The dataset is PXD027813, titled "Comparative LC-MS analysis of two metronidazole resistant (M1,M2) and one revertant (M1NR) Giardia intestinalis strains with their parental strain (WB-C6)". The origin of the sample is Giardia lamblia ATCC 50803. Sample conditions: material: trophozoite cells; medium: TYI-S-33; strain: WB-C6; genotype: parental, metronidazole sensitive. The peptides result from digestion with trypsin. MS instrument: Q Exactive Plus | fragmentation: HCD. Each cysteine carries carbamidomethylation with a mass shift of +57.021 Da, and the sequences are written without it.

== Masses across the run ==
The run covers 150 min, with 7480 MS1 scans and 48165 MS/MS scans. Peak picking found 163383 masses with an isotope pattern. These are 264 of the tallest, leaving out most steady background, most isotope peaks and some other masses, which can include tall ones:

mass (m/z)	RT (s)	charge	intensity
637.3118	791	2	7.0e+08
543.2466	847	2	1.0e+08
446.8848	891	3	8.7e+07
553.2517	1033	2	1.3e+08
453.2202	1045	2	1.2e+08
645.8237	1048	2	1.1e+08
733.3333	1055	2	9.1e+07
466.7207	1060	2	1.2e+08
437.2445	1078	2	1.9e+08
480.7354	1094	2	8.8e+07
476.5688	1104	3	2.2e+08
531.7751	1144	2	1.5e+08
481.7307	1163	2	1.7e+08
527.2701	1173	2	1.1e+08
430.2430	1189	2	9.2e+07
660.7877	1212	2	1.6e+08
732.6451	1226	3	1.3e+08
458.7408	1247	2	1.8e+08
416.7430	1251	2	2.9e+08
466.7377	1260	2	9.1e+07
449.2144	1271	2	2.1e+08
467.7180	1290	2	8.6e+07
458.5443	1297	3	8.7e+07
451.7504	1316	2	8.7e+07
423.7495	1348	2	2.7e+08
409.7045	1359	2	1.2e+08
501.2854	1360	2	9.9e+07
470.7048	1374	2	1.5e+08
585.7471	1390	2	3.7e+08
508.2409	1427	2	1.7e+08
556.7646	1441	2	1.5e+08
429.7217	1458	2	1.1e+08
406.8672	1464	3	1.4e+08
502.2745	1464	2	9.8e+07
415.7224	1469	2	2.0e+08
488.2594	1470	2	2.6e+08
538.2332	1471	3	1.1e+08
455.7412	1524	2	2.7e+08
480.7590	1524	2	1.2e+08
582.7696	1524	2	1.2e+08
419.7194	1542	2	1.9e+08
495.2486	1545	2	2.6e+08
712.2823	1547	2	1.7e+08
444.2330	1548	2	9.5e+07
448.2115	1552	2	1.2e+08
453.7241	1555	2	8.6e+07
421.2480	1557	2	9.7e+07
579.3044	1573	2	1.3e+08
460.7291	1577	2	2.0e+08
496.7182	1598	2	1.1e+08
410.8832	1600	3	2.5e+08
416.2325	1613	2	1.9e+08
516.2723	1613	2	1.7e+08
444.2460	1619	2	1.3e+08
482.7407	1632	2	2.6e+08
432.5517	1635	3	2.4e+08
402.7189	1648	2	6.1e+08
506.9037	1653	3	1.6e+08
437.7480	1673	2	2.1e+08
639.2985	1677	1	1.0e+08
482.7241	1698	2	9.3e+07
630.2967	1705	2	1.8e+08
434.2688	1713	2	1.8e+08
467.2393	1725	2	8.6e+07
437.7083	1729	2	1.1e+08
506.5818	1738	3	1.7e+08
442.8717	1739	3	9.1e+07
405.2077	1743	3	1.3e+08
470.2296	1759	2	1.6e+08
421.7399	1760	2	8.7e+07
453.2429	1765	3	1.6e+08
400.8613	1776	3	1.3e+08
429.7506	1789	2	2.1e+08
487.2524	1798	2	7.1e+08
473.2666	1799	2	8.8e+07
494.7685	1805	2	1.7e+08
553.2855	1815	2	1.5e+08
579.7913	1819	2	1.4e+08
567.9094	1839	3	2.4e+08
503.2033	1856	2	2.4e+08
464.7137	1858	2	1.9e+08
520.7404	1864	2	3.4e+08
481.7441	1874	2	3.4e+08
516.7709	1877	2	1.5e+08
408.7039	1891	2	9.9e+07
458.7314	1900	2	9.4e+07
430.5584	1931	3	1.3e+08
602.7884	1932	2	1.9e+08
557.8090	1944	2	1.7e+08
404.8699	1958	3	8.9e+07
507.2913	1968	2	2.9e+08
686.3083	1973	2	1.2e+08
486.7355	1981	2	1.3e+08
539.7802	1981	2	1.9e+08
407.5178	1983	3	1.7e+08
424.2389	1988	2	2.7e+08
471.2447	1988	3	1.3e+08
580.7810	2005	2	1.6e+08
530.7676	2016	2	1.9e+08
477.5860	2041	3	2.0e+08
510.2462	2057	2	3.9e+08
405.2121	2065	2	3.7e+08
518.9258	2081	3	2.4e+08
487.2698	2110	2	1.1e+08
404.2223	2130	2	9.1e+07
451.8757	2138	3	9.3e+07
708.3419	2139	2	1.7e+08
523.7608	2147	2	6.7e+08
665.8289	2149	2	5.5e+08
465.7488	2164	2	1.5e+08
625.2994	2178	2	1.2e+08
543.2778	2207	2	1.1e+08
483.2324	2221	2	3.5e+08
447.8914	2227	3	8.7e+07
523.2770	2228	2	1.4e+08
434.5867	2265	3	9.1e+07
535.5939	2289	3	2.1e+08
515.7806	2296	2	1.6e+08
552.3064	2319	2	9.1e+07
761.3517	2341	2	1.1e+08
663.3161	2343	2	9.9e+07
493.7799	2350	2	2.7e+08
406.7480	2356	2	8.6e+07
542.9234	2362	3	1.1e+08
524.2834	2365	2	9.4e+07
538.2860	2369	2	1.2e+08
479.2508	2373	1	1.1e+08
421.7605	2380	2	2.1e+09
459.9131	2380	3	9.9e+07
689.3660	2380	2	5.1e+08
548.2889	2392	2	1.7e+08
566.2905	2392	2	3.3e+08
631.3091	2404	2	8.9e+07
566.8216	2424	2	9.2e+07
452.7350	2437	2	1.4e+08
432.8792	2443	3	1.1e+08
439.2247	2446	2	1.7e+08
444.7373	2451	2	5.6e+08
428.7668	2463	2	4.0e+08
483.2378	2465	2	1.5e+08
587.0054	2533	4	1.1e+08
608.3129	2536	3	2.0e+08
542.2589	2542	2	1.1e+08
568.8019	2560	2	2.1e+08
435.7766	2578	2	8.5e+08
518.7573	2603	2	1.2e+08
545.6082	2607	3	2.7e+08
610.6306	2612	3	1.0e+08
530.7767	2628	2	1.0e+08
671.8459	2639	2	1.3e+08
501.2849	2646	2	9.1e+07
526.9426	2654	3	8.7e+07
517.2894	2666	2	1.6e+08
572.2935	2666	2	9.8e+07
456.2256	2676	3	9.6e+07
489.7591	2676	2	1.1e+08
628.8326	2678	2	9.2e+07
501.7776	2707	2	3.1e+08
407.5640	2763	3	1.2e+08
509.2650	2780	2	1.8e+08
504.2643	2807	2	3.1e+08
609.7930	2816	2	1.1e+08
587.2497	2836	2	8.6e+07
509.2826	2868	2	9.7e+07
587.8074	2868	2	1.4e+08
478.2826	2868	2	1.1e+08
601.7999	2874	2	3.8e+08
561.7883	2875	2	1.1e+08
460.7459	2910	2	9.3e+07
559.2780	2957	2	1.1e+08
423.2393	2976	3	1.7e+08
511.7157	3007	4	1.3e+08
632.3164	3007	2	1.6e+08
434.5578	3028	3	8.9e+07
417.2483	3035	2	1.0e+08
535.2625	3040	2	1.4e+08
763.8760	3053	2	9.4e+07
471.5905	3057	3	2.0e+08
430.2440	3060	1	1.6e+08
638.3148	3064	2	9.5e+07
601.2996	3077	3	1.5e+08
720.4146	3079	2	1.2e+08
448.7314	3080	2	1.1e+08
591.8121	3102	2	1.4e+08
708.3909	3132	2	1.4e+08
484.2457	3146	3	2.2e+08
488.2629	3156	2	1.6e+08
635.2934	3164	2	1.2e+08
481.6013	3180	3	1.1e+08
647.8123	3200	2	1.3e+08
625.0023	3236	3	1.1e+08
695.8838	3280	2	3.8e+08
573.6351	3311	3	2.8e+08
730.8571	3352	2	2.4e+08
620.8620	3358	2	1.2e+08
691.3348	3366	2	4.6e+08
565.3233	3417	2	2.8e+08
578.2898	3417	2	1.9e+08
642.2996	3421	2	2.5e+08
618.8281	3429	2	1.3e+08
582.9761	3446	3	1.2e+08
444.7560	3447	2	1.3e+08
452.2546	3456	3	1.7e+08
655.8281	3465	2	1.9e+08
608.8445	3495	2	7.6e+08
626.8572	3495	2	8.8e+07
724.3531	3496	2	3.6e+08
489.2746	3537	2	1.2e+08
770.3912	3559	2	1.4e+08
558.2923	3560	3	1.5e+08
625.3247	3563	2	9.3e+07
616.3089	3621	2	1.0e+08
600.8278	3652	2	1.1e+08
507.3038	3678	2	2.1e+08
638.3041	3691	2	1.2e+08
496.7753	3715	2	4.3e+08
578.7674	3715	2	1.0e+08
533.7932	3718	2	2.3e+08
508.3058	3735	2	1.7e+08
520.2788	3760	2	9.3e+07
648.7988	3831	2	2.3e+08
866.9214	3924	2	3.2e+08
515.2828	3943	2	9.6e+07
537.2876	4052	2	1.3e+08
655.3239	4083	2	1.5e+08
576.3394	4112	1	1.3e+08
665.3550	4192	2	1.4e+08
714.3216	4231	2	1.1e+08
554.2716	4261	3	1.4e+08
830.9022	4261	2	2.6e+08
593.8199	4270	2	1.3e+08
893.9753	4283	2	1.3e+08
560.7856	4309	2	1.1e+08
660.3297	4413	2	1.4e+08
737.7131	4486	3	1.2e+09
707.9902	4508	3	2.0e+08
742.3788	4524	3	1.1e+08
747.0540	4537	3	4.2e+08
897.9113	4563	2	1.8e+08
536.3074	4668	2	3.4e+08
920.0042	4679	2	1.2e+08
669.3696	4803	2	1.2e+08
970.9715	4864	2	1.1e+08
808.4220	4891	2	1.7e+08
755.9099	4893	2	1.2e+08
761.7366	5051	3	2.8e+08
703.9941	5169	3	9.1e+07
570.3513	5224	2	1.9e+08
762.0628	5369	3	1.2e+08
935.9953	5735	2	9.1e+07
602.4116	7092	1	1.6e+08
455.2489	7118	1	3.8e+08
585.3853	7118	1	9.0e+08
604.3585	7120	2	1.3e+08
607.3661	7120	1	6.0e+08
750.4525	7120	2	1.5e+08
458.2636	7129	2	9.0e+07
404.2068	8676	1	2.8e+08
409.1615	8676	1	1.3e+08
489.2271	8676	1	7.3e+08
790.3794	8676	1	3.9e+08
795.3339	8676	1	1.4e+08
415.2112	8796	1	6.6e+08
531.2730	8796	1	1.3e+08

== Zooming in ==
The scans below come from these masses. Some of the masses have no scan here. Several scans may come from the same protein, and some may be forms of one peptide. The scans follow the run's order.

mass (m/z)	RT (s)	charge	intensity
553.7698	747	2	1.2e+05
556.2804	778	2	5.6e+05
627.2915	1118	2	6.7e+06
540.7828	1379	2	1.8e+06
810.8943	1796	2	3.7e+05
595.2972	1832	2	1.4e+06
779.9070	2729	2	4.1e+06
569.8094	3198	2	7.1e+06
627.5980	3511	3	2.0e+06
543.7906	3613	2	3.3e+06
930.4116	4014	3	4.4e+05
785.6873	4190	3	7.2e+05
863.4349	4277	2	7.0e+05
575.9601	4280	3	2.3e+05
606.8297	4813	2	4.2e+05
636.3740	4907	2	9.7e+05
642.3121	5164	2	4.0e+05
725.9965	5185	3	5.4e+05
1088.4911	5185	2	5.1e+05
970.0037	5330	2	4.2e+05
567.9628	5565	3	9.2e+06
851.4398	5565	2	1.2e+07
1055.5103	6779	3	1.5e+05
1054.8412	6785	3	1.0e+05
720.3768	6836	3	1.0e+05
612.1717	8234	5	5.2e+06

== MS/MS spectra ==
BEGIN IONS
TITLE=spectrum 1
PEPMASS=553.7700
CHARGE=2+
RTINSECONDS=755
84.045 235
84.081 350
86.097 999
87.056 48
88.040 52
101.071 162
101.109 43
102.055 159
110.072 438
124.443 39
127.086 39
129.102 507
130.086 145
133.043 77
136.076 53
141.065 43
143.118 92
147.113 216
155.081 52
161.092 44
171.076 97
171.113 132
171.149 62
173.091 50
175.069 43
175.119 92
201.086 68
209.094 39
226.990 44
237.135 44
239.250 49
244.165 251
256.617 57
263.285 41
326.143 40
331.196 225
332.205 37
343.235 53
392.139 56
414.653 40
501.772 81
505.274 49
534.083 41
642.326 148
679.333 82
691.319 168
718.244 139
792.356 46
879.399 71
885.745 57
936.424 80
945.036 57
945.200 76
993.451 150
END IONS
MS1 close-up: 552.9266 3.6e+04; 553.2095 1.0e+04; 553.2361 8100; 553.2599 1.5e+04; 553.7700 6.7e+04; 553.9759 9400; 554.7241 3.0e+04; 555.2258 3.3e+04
Annotated peaks: [(86.097, "Imm-L/I"), (129.102, "y1-H2O+"), (84.081, "Imm-K-NH3"), (331.196, "y3+"), (147.113, "y1+"), (691.319, "y7+"), (993.451, "y11+"), (130.086, "y1-NH3+"), (171.113, "b2+"), (143.118, "a2+"), (936.424, "y10+"), (879.399, "y9+"), (88.040, "Imm-D")]
Assignment: IGGSTGSTDPSK [98%]
Source protein: Uncharacterized protein (GL50803_0036654, A0A644F0Y4)

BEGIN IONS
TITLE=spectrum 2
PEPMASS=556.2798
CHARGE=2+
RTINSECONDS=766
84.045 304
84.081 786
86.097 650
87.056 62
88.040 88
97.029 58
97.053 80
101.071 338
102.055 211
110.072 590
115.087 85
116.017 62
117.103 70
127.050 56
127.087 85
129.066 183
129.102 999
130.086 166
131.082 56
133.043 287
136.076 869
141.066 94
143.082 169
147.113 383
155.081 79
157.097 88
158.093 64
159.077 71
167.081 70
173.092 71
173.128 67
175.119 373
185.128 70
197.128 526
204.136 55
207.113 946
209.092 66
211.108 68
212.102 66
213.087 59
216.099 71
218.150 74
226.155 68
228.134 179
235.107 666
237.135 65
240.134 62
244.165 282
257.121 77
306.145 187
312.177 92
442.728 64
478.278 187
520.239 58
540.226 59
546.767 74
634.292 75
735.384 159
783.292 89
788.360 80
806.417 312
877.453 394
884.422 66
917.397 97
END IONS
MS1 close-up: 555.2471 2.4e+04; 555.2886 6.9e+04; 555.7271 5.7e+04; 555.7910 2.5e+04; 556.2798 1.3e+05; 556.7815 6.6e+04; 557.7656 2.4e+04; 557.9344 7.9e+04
Annotated peaks: [(129.102, "y1-H2O+"), (207.113, "a2+"), (136.076, "Imm-Y"), (84.081, "Imm-K-NH3"), (235.107, "b2+"), (110.072, "Imm-H"), (877.453, "y8+"), (147.113, "y1+"), (101.071, "Imm-Q"), (806.417, "y7+"), (84.045, "Imm-E-H2O"), (244.165, "y2+"), (102.055, "Imm-E"), (478.278, "y4+"), (306.145, "b3+"), (143.082, "AA internal"), (130.086, "y1-NH3+"), (735.384, "y6+"), (115.087, "AA-CO internal"), (226.155, "y2-H2O+")]
Assignment: AYAAEQPHPK [99%]
Source protein: BRO1-like domain-containing protein (GL50803_00103709, A8B3S4)

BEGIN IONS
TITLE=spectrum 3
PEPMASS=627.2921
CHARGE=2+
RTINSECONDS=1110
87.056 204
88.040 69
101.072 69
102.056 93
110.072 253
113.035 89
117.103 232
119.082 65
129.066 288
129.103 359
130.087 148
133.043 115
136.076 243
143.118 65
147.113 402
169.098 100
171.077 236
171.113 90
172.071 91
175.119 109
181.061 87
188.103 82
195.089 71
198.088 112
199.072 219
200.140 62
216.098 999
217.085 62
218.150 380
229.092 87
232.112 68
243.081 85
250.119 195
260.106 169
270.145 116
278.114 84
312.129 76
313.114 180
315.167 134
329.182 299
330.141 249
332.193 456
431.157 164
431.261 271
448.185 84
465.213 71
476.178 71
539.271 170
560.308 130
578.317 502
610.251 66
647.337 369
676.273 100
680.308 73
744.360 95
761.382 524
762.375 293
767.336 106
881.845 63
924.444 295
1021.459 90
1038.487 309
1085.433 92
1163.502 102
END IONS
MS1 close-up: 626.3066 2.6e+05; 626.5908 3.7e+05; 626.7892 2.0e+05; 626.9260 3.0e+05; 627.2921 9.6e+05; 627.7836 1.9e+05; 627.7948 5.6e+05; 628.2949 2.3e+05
Annotated peaks: [(216.098, "b2+"), (761.382, "y7+"), (332.193, "y3+"), (147.113, "y1+"), (218.150, "y2+"), (647.337, "y6+"), (129.103, "y1-H2O+"), (1038.487, "y9+"), (924.444, "y8+"), (431.261, "y4+"), (330.141, "b3+"), (136.076, "Imm-Y"), (199.072, "b2-NH3+"), (87.056, "Imm-N"), (250.119, "NY-CO internal"), (313.114, "b3-NH3+"), (130.087, "y1-NH3+"), (315.167, "y3-NH3+"), (560.308, "y5+"), (198.088, "b2-H2O+"), (676.273, "b6-H2O+"), (744.360, "y7-NH3+"), (102.056, "Imm-E"), (1021.459, "y9-NH3+"), (229.092, "NN internal"), (278.114, "NY internal"), (188.103, "a2+"), (312.129, "b3-H2O+"), (476.178, "b4-NH3+"), (200.140, "y2-H2O+")]
Assignment: TNNYNSEVNAK [99%]
Source protein: BRO1-like domain-containing protein (GL50803_00103709, A8B3S4)

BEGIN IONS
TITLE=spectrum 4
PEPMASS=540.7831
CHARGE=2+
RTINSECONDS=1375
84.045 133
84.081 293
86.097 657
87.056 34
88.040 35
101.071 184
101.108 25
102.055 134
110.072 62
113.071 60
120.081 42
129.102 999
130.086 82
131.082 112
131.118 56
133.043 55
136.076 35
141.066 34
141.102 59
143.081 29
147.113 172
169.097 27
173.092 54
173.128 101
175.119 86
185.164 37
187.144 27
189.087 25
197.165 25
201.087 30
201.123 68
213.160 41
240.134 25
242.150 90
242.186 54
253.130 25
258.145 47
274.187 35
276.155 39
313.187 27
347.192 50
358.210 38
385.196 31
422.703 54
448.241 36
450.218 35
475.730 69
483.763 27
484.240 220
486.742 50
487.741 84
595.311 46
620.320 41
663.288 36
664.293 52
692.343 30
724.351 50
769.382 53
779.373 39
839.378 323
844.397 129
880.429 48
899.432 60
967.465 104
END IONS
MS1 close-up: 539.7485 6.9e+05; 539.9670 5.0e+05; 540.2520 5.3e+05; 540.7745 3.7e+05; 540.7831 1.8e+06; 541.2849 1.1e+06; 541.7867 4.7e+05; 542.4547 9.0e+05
Annotated peaks: [(129.102, "y1-H2O+"), (86.097, "Imm-L/I"), (839.378, "y7+"), (84.081, "Imm-K-NH3"), (484.240, "y8++"), (147.113, "y1+"), (102.055, "Imm-E"), (84.045, "Imm-E-H2O"), (967.465, "y8+"), (130.086, "y1-NH3+"), (475.730, "y8-NH3++"), (242.186, "b2+"), (347.192, "y3+"), (724.351, "y6+"), (258.145, "y2-H2O+"), (595.311, "y5+"), (120.081, "Imm-F"), (276.155, "y2+"), (448.241, "y4+"), (88.040, "Imm-D"), (101.108, "Imm-K")]
Assignment: IKDEFTAEK [99%]
Source protein: BRO1-like domain-containing protein (GL50803_00103709, A8B3S4)

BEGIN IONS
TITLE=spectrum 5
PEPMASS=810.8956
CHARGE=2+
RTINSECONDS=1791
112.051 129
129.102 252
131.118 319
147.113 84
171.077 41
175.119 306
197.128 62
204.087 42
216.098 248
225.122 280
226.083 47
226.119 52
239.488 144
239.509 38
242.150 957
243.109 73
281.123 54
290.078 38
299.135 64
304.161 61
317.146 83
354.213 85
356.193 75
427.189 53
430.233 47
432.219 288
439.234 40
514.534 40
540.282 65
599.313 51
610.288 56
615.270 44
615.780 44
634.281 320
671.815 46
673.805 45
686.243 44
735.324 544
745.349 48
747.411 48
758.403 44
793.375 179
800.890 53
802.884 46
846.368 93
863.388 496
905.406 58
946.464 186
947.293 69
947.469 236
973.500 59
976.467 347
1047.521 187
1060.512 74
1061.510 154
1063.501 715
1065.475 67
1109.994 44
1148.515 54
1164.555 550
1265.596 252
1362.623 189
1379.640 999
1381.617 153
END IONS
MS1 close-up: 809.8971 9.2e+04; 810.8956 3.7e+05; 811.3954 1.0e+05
Annotated peaks: [(1379.640, "y12+"), (242.150, "b2+"), (1063.501, "y9+"), (1164.555, "y10+"), (735.324, "y6+"), (863.388, "y7+"), (976.467, "y8+"), (634.281, "y5+"), (175.119, "y1+"), (432.219, "y3+"), (225.122, "b2-NH3+"), (1265.596, "y11+"), (216.098, "NT internal"), (1362.623, "y12-NH3+"), (317.146, "NTT internal"), (356.193, "b3+"), (243.109, "QN internal"), (540.282, "b5-H2O+"), (299.135, "NTT-H2O internal"), (304.161, "y2+"), (745.349, "y13-H2O++"), (758.403, "b7+"), (439.234, "b4-H2O+")]
Assignment: IQNTTSLQTSDQER [99%]
Source protein: BRO1-like domain-containing protein (GL50803_00103709, A8B3S4)

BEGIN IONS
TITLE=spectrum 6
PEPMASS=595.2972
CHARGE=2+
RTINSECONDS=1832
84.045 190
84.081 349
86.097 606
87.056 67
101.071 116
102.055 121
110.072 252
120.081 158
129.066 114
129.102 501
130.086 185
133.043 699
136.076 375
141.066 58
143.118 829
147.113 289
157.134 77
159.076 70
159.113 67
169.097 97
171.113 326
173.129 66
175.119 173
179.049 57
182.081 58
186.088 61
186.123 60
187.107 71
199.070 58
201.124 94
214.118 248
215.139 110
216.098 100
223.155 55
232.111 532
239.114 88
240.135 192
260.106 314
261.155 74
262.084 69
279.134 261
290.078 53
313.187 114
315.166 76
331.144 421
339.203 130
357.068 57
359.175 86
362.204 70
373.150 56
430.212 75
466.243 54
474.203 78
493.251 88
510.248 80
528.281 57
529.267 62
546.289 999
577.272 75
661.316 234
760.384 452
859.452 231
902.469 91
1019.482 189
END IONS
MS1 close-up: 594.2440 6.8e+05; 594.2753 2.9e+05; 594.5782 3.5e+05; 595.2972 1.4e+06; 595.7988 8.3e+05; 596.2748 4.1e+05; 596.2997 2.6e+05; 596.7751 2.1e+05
Annotated peaks: [(546.289, "y5+"), (143.118, "a2+"), (133.043, "Imm-C(cam)"), (129.102, "y1-H2O+"), (760.384, "y7+"), (331.144, "b3+"), (84.081, "Imm-K-NH3"), (171.113, "b2+"), (147.113, "y1+"), (661.316, "y6+"), (859.452, "y8+"), (1019.482, "y9+"), (130.086, "y1-NH3+"), (359.175, "VCV internal"), (510.248, "y9++"), (474.203, "CVVD internal"), (430.212, "b4+"), (261.155, "y2+"), (362.204, "y3+"), (87.056, "Imm-N"), (529.267, "y5-NH3+"), (528.281, "y5-H2O+")]
Assignment: AVCVVDPSTNK [99%]
Source protein: inorganic diphosphatase (GL50803_008163, A0A644F8X8)

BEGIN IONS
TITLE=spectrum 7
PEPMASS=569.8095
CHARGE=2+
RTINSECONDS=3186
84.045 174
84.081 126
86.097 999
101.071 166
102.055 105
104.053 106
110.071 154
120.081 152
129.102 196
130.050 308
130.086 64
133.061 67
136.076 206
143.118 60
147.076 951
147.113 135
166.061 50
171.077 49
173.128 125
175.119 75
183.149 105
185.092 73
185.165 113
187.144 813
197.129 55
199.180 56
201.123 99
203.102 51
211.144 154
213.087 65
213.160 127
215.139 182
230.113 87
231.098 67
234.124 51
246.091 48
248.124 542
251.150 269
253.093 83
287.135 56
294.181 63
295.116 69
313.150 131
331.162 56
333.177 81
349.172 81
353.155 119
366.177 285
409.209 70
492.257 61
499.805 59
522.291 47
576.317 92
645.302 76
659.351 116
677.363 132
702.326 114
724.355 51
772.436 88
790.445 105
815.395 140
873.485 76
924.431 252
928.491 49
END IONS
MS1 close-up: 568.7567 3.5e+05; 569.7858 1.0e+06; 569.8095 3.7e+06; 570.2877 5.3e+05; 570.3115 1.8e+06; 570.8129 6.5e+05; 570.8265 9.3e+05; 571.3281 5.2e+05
Annotated peaks: [(86.097, "Imm-L/I"), (147.076, "y1+"), (187.144, "IT-CO internal"), (248.124, "y2+"), (130.050, "y1-NH3+"), (366.177, "b3+"), (251.150, "b2+"), (215.139, "IT internal"), (84.045, "Imm-Q-NH3"), (101.071, "Imm-Q"), (110.071, "Imm-H"), (211.144, "PI internal"), (677.363, "b6+"), (659.351, "b6-H2O+"), (790.445, "b7+"), (183.149, "PI-CO internal"), (576.317, "b5+"), (772.436, "b7-H2O+"), (230.113, "y2-H2O+"), (253.093, "HD internal"), (349.172, "y3+"), (873.485, "b8-H2O+"), (185.092, "DP-CO internal"), (231.098, "y2-NH3+"), (213.087, "DP internal"), (331.162, "y3-H2O+"), (197.129, "IT-H2O internal"), (203.102, "TT internal")]
Assignment: LHDPITITTQ [99%]
Source protein: BRO1-like domain-containing protein (GL50803_00103709, A8B3S4)

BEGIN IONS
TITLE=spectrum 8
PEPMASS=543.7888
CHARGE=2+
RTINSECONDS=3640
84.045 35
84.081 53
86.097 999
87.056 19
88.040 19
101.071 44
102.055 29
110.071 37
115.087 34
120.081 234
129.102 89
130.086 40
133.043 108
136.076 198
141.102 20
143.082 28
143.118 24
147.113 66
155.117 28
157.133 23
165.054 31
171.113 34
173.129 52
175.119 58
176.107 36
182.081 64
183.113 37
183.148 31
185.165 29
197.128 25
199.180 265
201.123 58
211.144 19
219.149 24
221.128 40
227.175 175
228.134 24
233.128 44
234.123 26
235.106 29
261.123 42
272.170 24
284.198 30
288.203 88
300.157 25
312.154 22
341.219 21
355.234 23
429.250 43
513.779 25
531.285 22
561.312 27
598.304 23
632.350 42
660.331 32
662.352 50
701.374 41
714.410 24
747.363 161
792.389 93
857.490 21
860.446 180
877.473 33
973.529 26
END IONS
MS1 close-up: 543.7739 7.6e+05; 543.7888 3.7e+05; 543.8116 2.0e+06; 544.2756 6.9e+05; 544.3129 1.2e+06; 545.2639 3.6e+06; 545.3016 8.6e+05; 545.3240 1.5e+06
Annotated peaks: none
Assignment: unidentified

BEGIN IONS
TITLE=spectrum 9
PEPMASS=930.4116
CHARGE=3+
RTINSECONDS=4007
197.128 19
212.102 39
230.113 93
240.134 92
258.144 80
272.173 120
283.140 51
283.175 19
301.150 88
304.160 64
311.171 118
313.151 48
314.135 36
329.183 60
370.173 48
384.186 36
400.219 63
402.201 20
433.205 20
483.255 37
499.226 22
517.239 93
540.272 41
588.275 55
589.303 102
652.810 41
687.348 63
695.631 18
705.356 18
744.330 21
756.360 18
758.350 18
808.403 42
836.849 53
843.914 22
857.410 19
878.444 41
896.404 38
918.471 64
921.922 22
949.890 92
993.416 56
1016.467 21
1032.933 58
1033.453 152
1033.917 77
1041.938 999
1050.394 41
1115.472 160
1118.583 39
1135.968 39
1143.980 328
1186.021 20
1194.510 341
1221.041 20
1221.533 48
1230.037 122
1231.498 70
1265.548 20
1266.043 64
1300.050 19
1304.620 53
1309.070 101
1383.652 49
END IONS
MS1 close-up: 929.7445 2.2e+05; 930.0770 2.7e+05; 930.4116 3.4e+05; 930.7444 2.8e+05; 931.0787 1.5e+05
Annotated peaks: [(1041.938, "y17++"), (1194.510, "y20++"), (1143.980, "y19++"), (1115.472, "y18++"), (1230.037, "y21++"), (311.171, "b4-H2O+"), (589.303, "y4+"), (1309.070, "y23++"), (230.113, "SAA internal"), (517.239, "y8++"), (240.134, "b3-H2O+"), (949.890, "y15++"), (301.150, "AATG internal"), (258.144, "b3+"), (918.471, "y7+"), (304.160, "y2+"), (1266.043, "y22++ iso1"), (400.219, "b5+"), (687.348, "b8-H2O+"), (329.183, "b4+"), (1032.933, "y17-H2O++"), (993.416, "y16++"), (836.849, "y13++"), (1221.533, "y21-NH3++"), (540.272, "b7-H2O+"), (212.102, "SAA-H2O internal"), (483.255, "b6-H2O+"), (314.135, "SPE internal"), (1016.467, "y8-NH3+"), (1265.548, "y22++"), (1221.041, "y21-H2O++"), (433.205, "y3+"), (1300.050, "y23-H2O++"), (705.356, "b8+")]
Assignment: AVSAATGFPSPESCNYDDITDREER selected as M+2 [99%]
Source protein: Intraflagellar transport protein 54 (GL50803_009098, A8B976)

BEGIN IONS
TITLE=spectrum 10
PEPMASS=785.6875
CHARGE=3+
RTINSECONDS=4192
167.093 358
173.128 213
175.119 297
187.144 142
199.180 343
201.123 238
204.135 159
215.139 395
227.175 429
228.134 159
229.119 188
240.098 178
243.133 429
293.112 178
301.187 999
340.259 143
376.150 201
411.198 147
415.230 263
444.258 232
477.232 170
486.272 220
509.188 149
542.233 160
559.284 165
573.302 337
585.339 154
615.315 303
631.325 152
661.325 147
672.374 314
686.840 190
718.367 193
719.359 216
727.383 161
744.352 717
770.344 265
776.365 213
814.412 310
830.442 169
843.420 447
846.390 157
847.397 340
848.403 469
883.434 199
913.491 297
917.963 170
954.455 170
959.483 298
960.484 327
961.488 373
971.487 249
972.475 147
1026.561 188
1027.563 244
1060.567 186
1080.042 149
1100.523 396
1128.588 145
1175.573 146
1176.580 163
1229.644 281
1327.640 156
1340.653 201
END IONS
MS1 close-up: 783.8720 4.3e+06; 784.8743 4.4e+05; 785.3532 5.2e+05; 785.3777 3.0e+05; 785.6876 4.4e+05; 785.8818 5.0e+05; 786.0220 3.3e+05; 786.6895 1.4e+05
Annotated peaks: [(301.187, "y3+"), (744.352, "y7+"), (843.420, "y8+"), (1100.523, "y10+"), (615.315, "y6+"), (415.230, "y4+"), (971.487, "y9+"), (486.272, "y5+"), (954.455, "y9-NH3+"), (477.232, "y9-H2O++"), (204.135, "y2+"), (228.134, "GAV internal"), (1327.640, "y13+")]
Assignment: GEYECTLSSGAVEQVEEANPGK selected as M+1 [90%]
Source protein: Shwachman-Bodian-Diamond protein (GL50803_0040521, A0A644EXU7)

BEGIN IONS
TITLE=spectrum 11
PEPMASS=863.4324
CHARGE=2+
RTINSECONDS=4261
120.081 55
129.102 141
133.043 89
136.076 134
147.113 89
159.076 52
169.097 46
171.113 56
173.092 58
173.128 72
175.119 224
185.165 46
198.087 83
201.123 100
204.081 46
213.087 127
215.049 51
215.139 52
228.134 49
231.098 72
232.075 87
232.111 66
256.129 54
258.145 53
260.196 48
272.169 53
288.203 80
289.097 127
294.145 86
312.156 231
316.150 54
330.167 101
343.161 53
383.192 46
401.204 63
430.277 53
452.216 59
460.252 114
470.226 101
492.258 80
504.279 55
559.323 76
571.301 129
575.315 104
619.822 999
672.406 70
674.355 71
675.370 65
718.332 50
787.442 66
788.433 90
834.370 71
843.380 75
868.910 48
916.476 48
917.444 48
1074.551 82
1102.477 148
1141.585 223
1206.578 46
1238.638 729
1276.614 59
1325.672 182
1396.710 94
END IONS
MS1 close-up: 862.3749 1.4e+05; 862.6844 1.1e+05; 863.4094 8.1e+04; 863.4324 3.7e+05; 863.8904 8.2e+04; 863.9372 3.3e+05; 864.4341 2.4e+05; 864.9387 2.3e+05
Annotated peaks: [(619.822, "y11++"), (1238.638, "y11+"), (312.156, "b3-H2O+"), (175.119, "y1+"), (1141.585, "y10+"), (1325.672, "y12+"), (571.301, "y10++"), (213.087, "b2-H2O+"), (330.167, "b3+"), (470.226, "b5-H2O+"), (201.123, "TV internal"), (1396.710, "y13+"), (559.323, "y5+"), (231.098, "b2+"), (173.128, "TV-CO internal"), (672.406, "y6+"), (401.204, "b4+"), (452.216, "PPQE internal"), (171.113, "VA internal"), (256.129, "ASP internal"), (258.145, "VAS internal"), (430.277, "y4+"), (159.076, "AS internal"), (916.476, "y8+"), (383.192, "b4-H2O+")]
Assignment: ETVASPPQEDLEALAR [99%]
Source protein: Intraflagellar transport protein 54 (GL50803_009098, A8B976)

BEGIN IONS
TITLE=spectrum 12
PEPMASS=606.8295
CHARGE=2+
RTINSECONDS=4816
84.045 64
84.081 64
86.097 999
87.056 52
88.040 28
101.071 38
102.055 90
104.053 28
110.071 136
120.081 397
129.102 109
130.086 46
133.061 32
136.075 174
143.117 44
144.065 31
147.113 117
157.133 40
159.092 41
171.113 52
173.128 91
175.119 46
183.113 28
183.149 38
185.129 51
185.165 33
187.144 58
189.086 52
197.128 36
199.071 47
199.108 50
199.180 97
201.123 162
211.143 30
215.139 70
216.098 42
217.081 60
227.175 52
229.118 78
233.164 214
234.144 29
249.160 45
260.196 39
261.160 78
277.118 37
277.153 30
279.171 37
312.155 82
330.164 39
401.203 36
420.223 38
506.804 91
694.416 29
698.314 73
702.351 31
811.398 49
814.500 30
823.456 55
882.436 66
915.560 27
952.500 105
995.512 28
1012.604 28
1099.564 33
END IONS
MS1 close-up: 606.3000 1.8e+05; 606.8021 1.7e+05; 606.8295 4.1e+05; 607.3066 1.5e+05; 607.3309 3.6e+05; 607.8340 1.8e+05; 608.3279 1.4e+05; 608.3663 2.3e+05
Annotated peaks: [(86.097, "Imm-L/I"), (120.081, "Imm-F"), (233.164, "a2+"), (136.075, "Imm-Y"), (201.123, "SL internal"), (147.113, "y1+"), (129.102, "y1-H2O+"), (952.500, "y8+"), (173.128, "SL-CO internal"), (102.055, "Imm-E"), (261.160, "b2+"), (84.081, "Imm-K-NH3"), (84.045, "Imm-E-H2O"), (823.456, "y7+"), (185.129, "LA internal"), (130.086, "y1-NH3+"), (249.160, "YL-CO internal"), (157.133, "LA-CO internal"), (260.196, "y2+"), (277.118, "FE internal"), (1099.564, "y9+"), (277.153, "YL internal"), (694.416, "y6+"), (183.113, "SL-H2O internal")]
Assignment: LFEESLAYLK [99%]
Source protein: Uncharacterized protein (GL50803_0033674, D3KGC0)
Likely co-fragmented peptide: DTLAIYDWSK/2 at m/z 606.30, with b2+ 217.081, y2+ 234.144, b3+ 330.164, b4+ 401.203, y3+ 420.223, y5+ 698.314, y6+ 811.398, y7+ 882.436

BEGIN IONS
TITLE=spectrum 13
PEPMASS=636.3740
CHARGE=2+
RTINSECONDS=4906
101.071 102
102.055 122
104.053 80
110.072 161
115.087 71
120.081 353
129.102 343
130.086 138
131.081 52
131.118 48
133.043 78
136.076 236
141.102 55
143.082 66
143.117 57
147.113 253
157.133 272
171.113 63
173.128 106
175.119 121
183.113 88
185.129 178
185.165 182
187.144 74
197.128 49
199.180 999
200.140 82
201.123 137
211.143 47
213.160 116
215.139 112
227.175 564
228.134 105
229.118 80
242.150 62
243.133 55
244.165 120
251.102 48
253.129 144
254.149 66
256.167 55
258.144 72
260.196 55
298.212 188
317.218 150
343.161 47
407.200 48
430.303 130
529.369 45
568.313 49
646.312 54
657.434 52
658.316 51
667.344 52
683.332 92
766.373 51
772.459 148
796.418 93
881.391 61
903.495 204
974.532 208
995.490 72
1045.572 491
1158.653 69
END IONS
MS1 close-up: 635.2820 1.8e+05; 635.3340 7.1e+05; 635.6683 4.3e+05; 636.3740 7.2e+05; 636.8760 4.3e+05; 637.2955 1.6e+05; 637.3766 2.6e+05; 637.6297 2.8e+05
Annotated peaks: [(199.180, "a2+"), (227.175, "b2+"), (1045.572, "y10+"), (129.102, "y1-H2O+"), (157.133, "LA-CO internal"), (147.113, "y1+"), (974.532, "y9+"), (903.495, "y8+"), (298.212, "b3+"), (185.165, "VI-CO internal"), (185.129, "LA internal"), (317.218, "y3+"), (772.459, "y7+"), (130.086, "y1-NH3+"), (430.303, "y4+"), (213.160, "VI internal"), (228.134, "QV internal"), (101.071, "Imm-Q"), (200.140, "QV-CO internal"), (104.053, "Imm-M"), (115.087, "AA-CO internal"), (1158.653, "y11+"), (143.082, "AA internal"), (171.113, "IG internal"), (143.117, "IG-CO internal"), (256.167, "LAA internal"), (260.196, "y2+"), (657.434, "y6+"), (343.161, "DQV internal"), (529.369, "y5+")]
Assignment: ILAAMDQVIGLK [99%]
Source protein: Shwachman-Bodian-Diamond protein (GL50803_0040521, A0A644EXU7)

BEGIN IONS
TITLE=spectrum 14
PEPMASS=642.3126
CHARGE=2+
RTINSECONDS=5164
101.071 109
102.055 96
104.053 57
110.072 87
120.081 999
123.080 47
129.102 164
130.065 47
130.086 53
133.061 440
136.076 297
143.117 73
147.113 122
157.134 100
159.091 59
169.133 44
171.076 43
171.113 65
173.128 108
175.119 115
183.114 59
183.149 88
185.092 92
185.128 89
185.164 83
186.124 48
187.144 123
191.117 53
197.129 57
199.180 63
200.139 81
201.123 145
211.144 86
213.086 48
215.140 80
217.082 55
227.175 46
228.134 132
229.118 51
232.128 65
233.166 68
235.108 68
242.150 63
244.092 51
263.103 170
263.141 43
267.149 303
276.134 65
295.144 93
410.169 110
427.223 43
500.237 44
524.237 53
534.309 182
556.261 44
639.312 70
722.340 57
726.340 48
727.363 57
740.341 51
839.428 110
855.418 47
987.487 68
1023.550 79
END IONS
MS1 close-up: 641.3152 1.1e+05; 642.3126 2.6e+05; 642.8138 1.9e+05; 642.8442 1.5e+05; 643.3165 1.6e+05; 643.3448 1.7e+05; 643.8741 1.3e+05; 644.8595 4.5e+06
Annotated peaks: none
Assignment: unidentified

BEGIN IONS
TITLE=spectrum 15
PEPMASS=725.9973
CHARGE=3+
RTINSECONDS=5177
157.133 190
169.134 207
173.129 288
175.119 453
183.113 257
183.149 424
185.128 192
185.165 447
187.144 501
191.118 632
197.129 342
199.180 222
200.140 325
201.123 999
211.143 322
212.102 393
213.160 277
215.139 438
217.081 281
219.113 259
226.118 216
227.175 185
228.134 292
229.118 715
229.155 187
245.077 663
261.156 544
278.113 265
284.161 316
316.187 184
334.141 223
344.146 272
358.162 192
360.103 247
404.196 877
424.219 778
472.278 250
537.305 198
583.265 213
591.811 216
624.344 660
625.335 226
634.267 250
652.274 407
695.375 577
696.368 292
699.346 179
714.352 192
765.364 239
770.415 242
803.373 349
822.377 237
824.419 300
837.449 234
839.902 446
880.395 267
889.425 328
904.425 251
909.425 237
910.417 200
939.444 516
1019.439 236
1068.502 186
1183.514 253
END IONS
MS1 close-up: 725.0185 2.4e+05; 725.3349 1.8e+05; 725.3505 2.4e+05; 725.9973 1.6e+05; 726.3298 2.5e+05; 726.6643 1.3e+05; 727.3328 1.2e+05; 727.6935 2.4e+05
Annotated peaks: [(404.196, "y7-NH3++"), (424.219, "y3+"), (624.344, "y5+"), (695.375, "y6+"), (261.156, "y2+"), (939.444, "y8+"), (652.274, "b5+"), (824.419, "y7+"), (344.146, "DLD internal"), (880.395, "b7+"), (278.113, "b2+"), (1183.514, "y10+"), (634.267, "b5-H2O+"), (360.103, "DED internal"), (765.364, "b6+"), (583.265, "y10-H2O++"), (537.305, "y4+"), (358.162, "LDE internal"), (1068.502, "y9+")]
Assignment: YNCTLIDLDEDEASIYNK [99%]
Source protein: BRO1-like domain-containing protein (GL50803_00103709, A8B3S4)

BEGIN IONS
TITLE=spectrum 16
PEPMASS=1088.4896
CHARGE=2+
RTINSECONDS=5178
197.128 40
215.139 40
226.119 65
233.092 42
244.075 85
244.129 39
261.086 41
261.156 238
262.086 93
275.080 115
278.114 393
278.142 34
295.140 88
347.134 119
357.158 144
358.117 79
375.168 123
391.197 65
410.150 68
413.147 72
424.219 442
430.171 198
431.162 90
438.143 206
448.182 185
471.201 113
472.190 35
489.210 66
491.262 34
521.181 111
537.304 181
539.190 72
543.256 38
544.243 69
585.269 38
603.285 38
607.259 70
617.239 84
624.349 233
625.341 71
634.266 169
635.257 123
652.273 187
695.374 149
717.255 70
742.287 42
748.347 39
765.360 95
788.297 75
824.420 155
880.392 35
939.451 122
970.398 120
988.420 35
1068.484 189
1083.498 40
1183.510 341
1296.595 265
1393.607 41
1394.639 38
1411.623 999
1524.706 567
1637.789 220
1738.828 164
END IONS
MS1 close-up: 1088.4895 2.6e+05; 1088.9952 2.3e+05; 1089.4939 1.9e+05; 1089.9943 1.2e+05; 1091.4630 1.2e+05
Same neutral mass as scan 15, in a different charge state and at about the same time. Shared peaks include scan 15's b7+, y2+, y3+, y4+, y6+, y7+, y9+ and y10+.
Annotated peaks: [(1411.623, "y12+"), (1524.706, "y13+"), (424.219, "y3+"), (278.114, "b2+"), (1183.510, "y10+"), (1296.595, "y11+"), (261.156, "y2+"), (1637.789, "y14+"), (438.143, "b3+"), (1068.484, "y9+"), (652.273, "b5+"), (537.304, "y4+"), (634.266, "b5-H2O+"), (1738.828, "y15+"), (824.420, "y7+"), (695.374, "y6+"), (357.158, "CTL-H2O internal"), (375.168, "CTL internal"), (275.080, "NC internal"), (521.181, "b4-H2O+"), (765.360, "b6+"), (262.086, "CT internal"), (244.075, "CT-H2O internal"), (539.190, "b4+"), (410.150, "a3+"), (489.210, "NCTL internal"), (391.197, "IYN internal"), (1393.607, "y12-H2O+"), (261.086, "b2-NH3+"), (197.128, "TL-H2O internal"), (215.139, "TL internal"), (244.129, "y2-NH3+"), (880.392, "b7+")]
Assignment: YNCTLIDLDEDEASIYNK [99%]
Source protein: BRO1-like domain-containing protein (GL50803_00103709, A8B3S4)

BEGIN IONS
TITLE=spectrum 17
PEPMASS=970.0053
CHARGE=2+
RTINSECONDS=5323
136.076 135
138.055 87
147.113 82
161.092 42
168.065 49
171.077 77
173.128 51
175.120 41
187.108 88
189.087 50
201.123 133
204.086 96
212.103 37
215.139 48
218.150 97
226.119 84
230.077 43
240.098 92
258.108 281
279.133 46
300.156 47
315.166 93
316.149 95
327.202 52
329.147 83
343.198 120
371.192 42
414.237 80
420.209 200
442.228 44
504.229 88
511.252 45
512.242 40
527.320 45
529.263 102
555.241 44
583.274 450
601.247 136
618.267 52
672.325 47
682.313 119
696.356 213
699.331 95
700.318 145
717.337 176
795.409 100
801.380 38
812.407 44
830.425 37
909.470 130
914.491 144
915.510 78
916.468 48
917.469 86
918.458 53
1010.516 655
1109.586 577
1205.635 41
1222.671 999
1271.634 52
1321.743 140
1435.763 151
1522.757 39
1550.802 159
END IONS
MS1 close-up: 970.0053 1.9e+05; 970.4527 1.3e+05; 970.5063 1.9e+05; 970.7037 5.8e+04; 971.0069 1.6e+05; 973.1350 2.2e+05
Annotated peaks: [(1222.671, "y11+"), (1010.516, "y9+"), (1109.586, "y10+"), (583.274, "y5+"), (258.108, "b3-H2O+"), (696.356, "y6+"), (420.209, "y4+"), (717.337, "b7+"), (1550.802, "y14+"), (1435.763, "y13+"), (700.318, "b7-NH3+"), (1321.743, "y12+"), (601.247, "b6-NH3+"), (136.076, "Imm-Y"), (201.123, "y2-NH3+"), (909.470, "y8+"), (218.150, "y2+"), (316.149, "y3-NH3+"), (699.331, "b7-H2O+"), (315.166, "y3-H2O+"), (504.229, "b5+"), (917.469, "y17-H2O++"), (329.147, "DNV internal"), (147.113, "y1+"), (414.237, "VTNV internal"), (171.077, "b2-H2O+"), (618.267, "b6+"), (327.202, "NVL internal"), (189.087, "b2+"), (812.407, "b8-H2O+"), (442.228, "LDNV internal"), (230.077, "DN internal"), (371.192, "b4-H2O+"), (161.092, "a2+"), (1205.635, "y11-NH3+"), (830.425, "b8+")]
Assignment: STSLDNVLVTNVIYSDAK [99%]
Source protein: Shwachman-Bodian-Diamond protein (GL50803_0040521, A0A644EXU7)

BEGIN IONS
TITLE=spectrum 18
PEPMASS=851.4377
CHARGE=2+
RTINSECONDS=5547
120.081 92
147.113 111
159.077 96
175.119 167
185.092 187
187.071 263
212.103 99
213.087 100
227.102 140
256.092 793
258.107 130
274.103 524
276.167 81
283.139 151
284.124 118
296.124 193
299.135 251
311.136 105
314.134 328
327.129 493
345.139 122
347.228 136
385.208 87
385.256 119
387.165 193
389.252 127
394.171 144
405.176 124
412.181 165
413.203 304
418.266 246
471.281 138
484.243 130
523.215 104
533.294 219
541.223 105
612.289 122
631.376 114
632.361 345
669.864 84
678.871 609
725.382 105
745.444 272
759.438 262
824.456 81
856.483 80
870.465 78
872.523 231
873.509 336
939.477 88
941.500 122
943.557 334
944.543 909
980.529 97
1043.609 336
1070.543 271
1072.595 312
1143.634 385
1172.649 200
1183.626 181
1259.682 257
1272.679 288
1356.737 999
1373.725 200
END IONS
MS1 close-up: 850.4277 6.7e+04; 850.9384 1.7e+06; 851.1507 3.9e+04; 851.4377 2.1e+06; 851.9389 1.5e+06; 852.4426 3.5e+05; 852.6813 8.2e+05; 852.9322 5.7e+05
Annotated peaks: [(1143.634, "y10+"), (943.557, "y8+"), (1072.595, "y9+"), (1272.679, "y11+"), (759.438, "y6+"), (872.523, "y7+"), (1373.725, "y12+"), (175.119, "y1+"), (412.181, "b5-H2O+"), (258.107, "b3+"), (389.252, "y3+"), (631.376, "y5+"), (541.223, "b6-H2O+"), (311.136, "b4-H2O+"), (385.208, "AEAI internal"), (276.167, "y2+")]
Assignment: EAGATEAEAIQEILTR [99%]
Source protein: Shwachman-Bodian-Diamond protein (GL50803_0040521, A0A644EXU7)
Likely co-fragmented peptide: ADSAPSEVAQIVDASLK/2 at m/z 850.94, with y1+ 147.113, b2+ 187.071, b3+ 274.103, b4+ 345.139, y3+ 347.228, y4+ 418.266, y5+ 533.294, y6+ 632.361, y7+ 745.444, y8+ 873.509, y9+ 944.543, y10+ 1043.609, y11+ 1172.649, y12+ 1259.682, y13+ 1356.737

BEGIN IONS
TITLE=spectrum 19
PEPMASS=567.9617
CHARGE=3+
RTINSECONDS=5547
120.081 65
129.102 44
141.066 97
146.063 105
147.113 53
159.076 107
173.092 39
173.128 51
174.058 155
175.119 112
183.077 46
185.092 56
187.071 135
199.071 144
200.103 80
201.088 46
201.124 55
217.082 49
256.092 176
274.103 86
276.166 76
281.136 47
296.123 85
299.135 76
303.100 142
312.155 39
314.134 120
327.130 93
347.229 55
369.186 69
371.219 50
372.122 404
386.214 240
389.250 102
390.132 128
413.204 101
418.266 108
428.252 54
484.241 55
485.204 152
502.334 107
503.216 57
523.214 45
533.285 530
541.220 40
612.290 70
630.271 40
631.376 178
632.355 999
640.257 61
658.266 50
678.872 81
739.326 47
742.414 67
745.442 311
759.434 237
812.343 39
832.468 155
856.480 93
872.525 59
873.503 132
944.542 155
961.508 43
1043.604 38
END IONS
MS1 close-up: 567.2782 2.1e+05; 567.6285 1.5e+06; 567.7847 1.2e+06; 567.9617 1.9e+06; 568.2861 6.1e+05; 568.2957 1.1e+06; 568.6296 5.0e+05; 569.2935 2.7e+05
Same neutral mass as scan 18, at another charge and at about the same time. Recurring here: that scan's y1+, y2+, y3+, y5+, y6+ and y7+.
Annotated peaks: [(759.434, "y6+"), (631.376, "y5+"), (175.119, "y1+"), (502.334, "y4+"), (389.250, "y3+"), (276.166, "y2+"), (742.414, "y6-NH3+"), (872.525, "y7+"), (428.252, "y7-NH3++"), (371.219, "y6-H2O++"), (183.077, "b2-H2O+"), (201.088, "b2+"), (541.220, "b6-H2O+"), (630.271, "b7+"), (812.343, "b9-H2O+"), (173.092, "a2+")]
Assignment: EAGATEAEAIQEILTR [99%]
Source protein: Shwachman-Bodian-Diamond protein (GL50803_0040521, A0A644EXU7)
Likely co-fragmented peptide: ADSAPSEVAQIVDASLK/3 at m/z 567.63, with y1+ 147.113, b2+ 187.071, b3+ 274.103, y3+ 347.229, y4+ 418.266, b7+ 658.266, y7+ 745.442, y8+ 873.503, y9+ 944.542, y10+ 1043.604

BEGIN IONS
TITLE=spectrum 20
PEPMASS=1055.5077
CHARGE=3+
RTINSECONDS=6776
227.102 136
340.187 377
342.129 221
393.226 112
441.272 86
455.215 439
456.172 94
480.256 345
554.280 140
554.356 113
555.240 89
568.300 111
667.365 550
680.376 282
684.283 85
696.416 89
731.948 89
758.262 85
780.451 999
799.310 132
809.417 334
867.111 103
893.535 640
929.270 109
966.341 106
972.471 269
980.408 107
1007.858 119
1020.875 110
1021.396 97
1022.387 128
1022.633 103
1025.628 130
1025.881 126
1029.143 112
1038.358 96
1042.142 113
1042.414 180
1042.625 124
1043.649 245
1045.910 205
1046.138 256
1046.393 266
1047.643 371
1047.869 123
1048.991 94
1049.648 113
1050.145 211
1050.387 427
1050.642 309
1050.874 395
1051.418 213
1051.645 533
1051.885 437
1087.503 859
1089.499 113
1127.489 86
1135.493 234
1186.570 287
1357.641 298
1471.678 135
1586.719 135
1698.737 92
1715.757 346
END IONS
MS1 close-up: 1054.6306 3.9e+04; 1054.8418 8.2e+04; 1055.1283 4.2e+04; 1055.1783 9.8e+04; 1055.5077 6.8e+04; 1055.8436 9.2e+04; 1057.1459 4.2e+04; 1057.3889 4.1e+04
Annotated peaks: [(780.451, "b7+"), (1087.503, "y9+"), (893.535, "b8+"), (667.365, "b6+"), (455.215, "PEID internal"), (340.187, "b3+"), (1715.757, "y15+"), (480.256, "y4+"), (809.417, "y7+"), (1357.641, "y12+"), (1186.570, "y10+"), (680.376, "y6+"), (972.471, "y8+"), (1135.493, "y20++"), (342.129, "PED internal"), (554.280, "PEIDV internal"), (227.102, "PE internal"), (1471.678, "y13+"), (1586.719, "y14+"), (393.226, "y3+"), (568.300, "b5+"), (456.172, "PEDN internal"), (1698.737, "y15-NH3+"), (555.240, "PEDNV internal"), (441.272, "IDVL internal"), (684.283, "PEDNVE internal")]
Assignment: LPEIDVLLPEDNVEDNGNVDYESLSFAR selected as M+2 [95%]
Source protein: BRO1-like domain-containing protein (GL50803_00103709, A8B3S4)

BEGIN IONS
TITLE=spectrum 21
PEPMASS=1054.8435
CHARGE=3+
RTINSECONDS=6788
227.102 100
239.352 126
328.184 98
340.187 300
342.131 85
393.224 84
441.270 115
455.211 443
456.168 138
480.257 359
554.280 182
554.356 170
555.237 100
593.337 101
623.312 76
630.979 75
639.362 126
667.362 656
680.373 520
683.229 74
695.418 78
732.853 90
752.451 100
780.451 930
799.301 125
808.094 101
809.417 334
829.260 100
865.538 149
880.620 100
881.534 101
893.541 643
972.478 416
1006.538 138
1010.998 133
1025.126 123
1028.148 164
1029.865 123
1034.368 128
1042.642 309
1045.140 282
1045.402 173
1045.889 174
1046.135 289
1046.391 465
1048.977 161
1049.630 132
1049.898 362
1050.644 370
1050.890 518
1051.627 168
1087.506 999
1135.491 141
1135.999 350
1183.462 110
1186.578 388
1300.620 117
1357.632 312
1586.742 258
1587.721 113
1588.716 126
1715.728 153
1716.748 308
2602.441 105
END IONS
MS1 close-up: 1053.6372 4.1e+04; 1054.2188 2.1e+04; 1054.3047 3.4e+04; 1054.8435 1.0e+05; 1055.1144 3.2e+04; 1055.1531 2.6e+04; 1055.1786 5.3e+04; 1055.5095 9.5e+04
Annotated peaks: [(1087.506, "y9+"), (780.451, "b7+"), (667.362, "b6+"), (893.541, "b8+"), (680.373, "y6+"), (455.211, "PEID internal"), (972.478, "y8+"), (1186.578, "y10+"), (480.257, "y4+"), (1135.999, "y20++ iso1"), (809.417, "y7+"), (1357.632, "y12+"), (340.187, "b3+"), (554.280, "PEIDV internal"), (1715.728, "y15+"), (865.538, "a8+"), (1135.491, "y20++"), (1300.620, "y11+"), (441.270, "IDVL internal"), (593.337, "y5+"), (555.237, "PEDNV internal"), (227.102, "PE internal"), (752.451, "a7+"), (328.184, "IDV internal"), (342.131, "PED internal"), (393.224, "y3+")]
Assignment: LPEIDVLLPEDNVEDNGNVDYESLSFAR [99%]
Source protein: BRO1-like domain-containing protein (GL50803_00103709, A8B3S4)

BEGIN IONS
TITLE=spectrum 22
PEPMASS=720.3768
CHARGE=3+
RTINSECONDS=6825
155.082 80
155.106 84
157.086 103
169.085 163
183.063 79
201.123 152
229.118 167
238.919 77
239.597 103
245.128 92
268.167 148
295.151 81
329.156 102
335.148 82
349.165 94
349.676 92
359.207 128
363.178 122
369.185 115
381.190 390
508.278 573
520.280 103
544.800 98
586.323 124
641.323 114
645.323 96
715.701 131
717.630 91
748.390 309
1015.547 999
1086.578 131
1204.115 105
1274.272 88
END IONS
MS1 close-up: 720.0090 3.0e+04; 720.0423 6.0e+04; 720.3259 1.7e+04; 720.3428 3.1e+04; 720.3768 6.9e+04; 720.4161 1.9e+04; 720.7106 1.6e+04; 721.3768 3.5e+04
Annotated peaks: [(1015.547, "y9+"), (508.278, "y9++"), (748.390, "y6+"), (229.118, "b2+"), (201.123, "a2+"), (268.167, "PGI internal"), (1086.578, "y10+"), (586.323, "b5+"), (520.280, "y4+"), (645.323, "PFIEAS internal"), (245.128, "PF internal"), (155.082, "PG internal")]
Assignment: IDPFIEASAQAPGIVEMLEK selected as M+1 [90%]
Source protein: Shwachman-Bodian-Diamond protein (GL50803_0040521, A0A644EXU7)

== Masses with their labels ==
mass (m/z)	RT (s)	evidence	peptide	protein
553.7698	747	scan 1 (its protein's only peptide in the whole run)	IGGSTGSTDPSK	Uncharacterized protein (A0A644F0Y4) (rests on one peptide)
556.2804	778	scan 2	AYAAEQPHPK	BRO1-like domain-containing protein (A8B3S4)
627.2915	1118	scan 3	TNNYNSEVNAK	BRO1-like domain-containing protein (A8B3S4)
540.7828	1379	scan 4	IKDEFTAEK	BRO1-like domain-containing protein (A8B3S4)
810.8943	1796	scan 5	IQNTTSLQTSDQER	BRO1-like domain-containing protein (A8B3S4)
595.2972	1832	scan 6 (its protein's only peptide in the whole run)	AVCVVDPSTNK	inorganic diphosphatase (A0A644F8X8) (rests on one peptide)
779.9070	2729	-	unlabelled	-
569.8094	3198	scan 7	LHDPITITTQ	BRO1-like domain-containing protein (A8B3S4)
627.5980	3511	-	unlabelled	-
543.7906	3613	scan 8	unlabelled	-
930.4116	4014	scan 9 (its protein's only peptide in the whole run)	AVSAATGFPSPESCNYDDITDREER selected as M+2	GL50803_009098 (rests on one peptide)
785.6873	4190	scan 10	GEYECTLSSGAVEQVEEANPGK selected as M+1	Shwachman-Bodian-Diamond protein (A0A644EXU7)
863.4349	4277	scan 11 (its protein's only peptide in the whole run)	ETVASPPQEDLEALAR	GL50803_009098 (rests on one peptide)
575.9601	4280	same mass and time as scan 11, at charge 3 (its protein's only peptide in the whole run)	ETVASPPQEDLEALAR	GL50803_009098 (rests on one peptide)
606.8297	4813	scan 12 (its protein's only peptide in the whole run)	LFEESLAYLK	Uncharacterized protein (D3KGC0) (rests on one peptide)
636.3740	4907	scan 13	ILAAMDQVIGLK	Shwachman-Bodian-Diamond protein (A0A644EXU7)
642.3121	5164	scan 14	unlabelled	-
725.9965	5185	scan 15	YNCTLIDLDEDEASIYNK	BRO1-like domain-containing protein (A8B3S4)
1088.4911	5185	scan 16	YNCTLIDLDEDEASIYNK	BRO1-like domain-containing protein (A8B3S4)
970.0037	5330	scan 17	STSLDNVLVTNVIYSDAK	Shwachman-Bodian-Diamond protein (A0A644EXU7)
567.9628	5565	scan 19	EAGATEAEAIQEILTR	Shwachman-Bodian-Diamond protein (A0A644EXU7)
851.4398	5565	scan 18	EAGATEAEAIQEILTR	Shwachman-Bodian-Diamond protein (A0A644EXU7)
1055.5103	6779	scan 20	LPEIDVLLPEDNVEDNGNVDYESLSFAR selected as M+2	BRO1-like domain-containing protein (A8B3S4)
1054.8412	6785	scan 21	LPEIDVLLPEDNVEDNGNVDYESLSFAR	BRO1-like domain-containing protein (A8B3S4)
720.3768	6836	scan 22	IDPFIEASAQAPGIVEMLEK selected as M+1	Shwachman-Bodian-Diamond protein (A0A644EXU7)
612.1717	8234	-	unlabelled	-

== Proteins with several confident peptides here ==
- Scans 2, 3, 4, 5, 7, 15, 16, 20 and 21: 7 peptides of BRO1-like domain-containing protein (GL50803_00103709, A8B3S4). These scans cover residues 542-555, 597-605, 623-650, 661-670, 690-707, 823-833 and 839-848 of its 848 residues.
- Scans 9 and 11: 2 peptides of Intraflagellar transport protein 54 (GL50803_009098, A8B976). These scans cover residues 44-68 and 134-149 of its 465 residues.
- Scans 10, 13, 17, 18, 19 and 22: 5 peptides of Shwachman-Bodian-Diamond protein (GL50803_0040521, A0A644EXU7). These scans cover residues 35-52, 64-79, 121-152 and 223-244 of its 253 residues.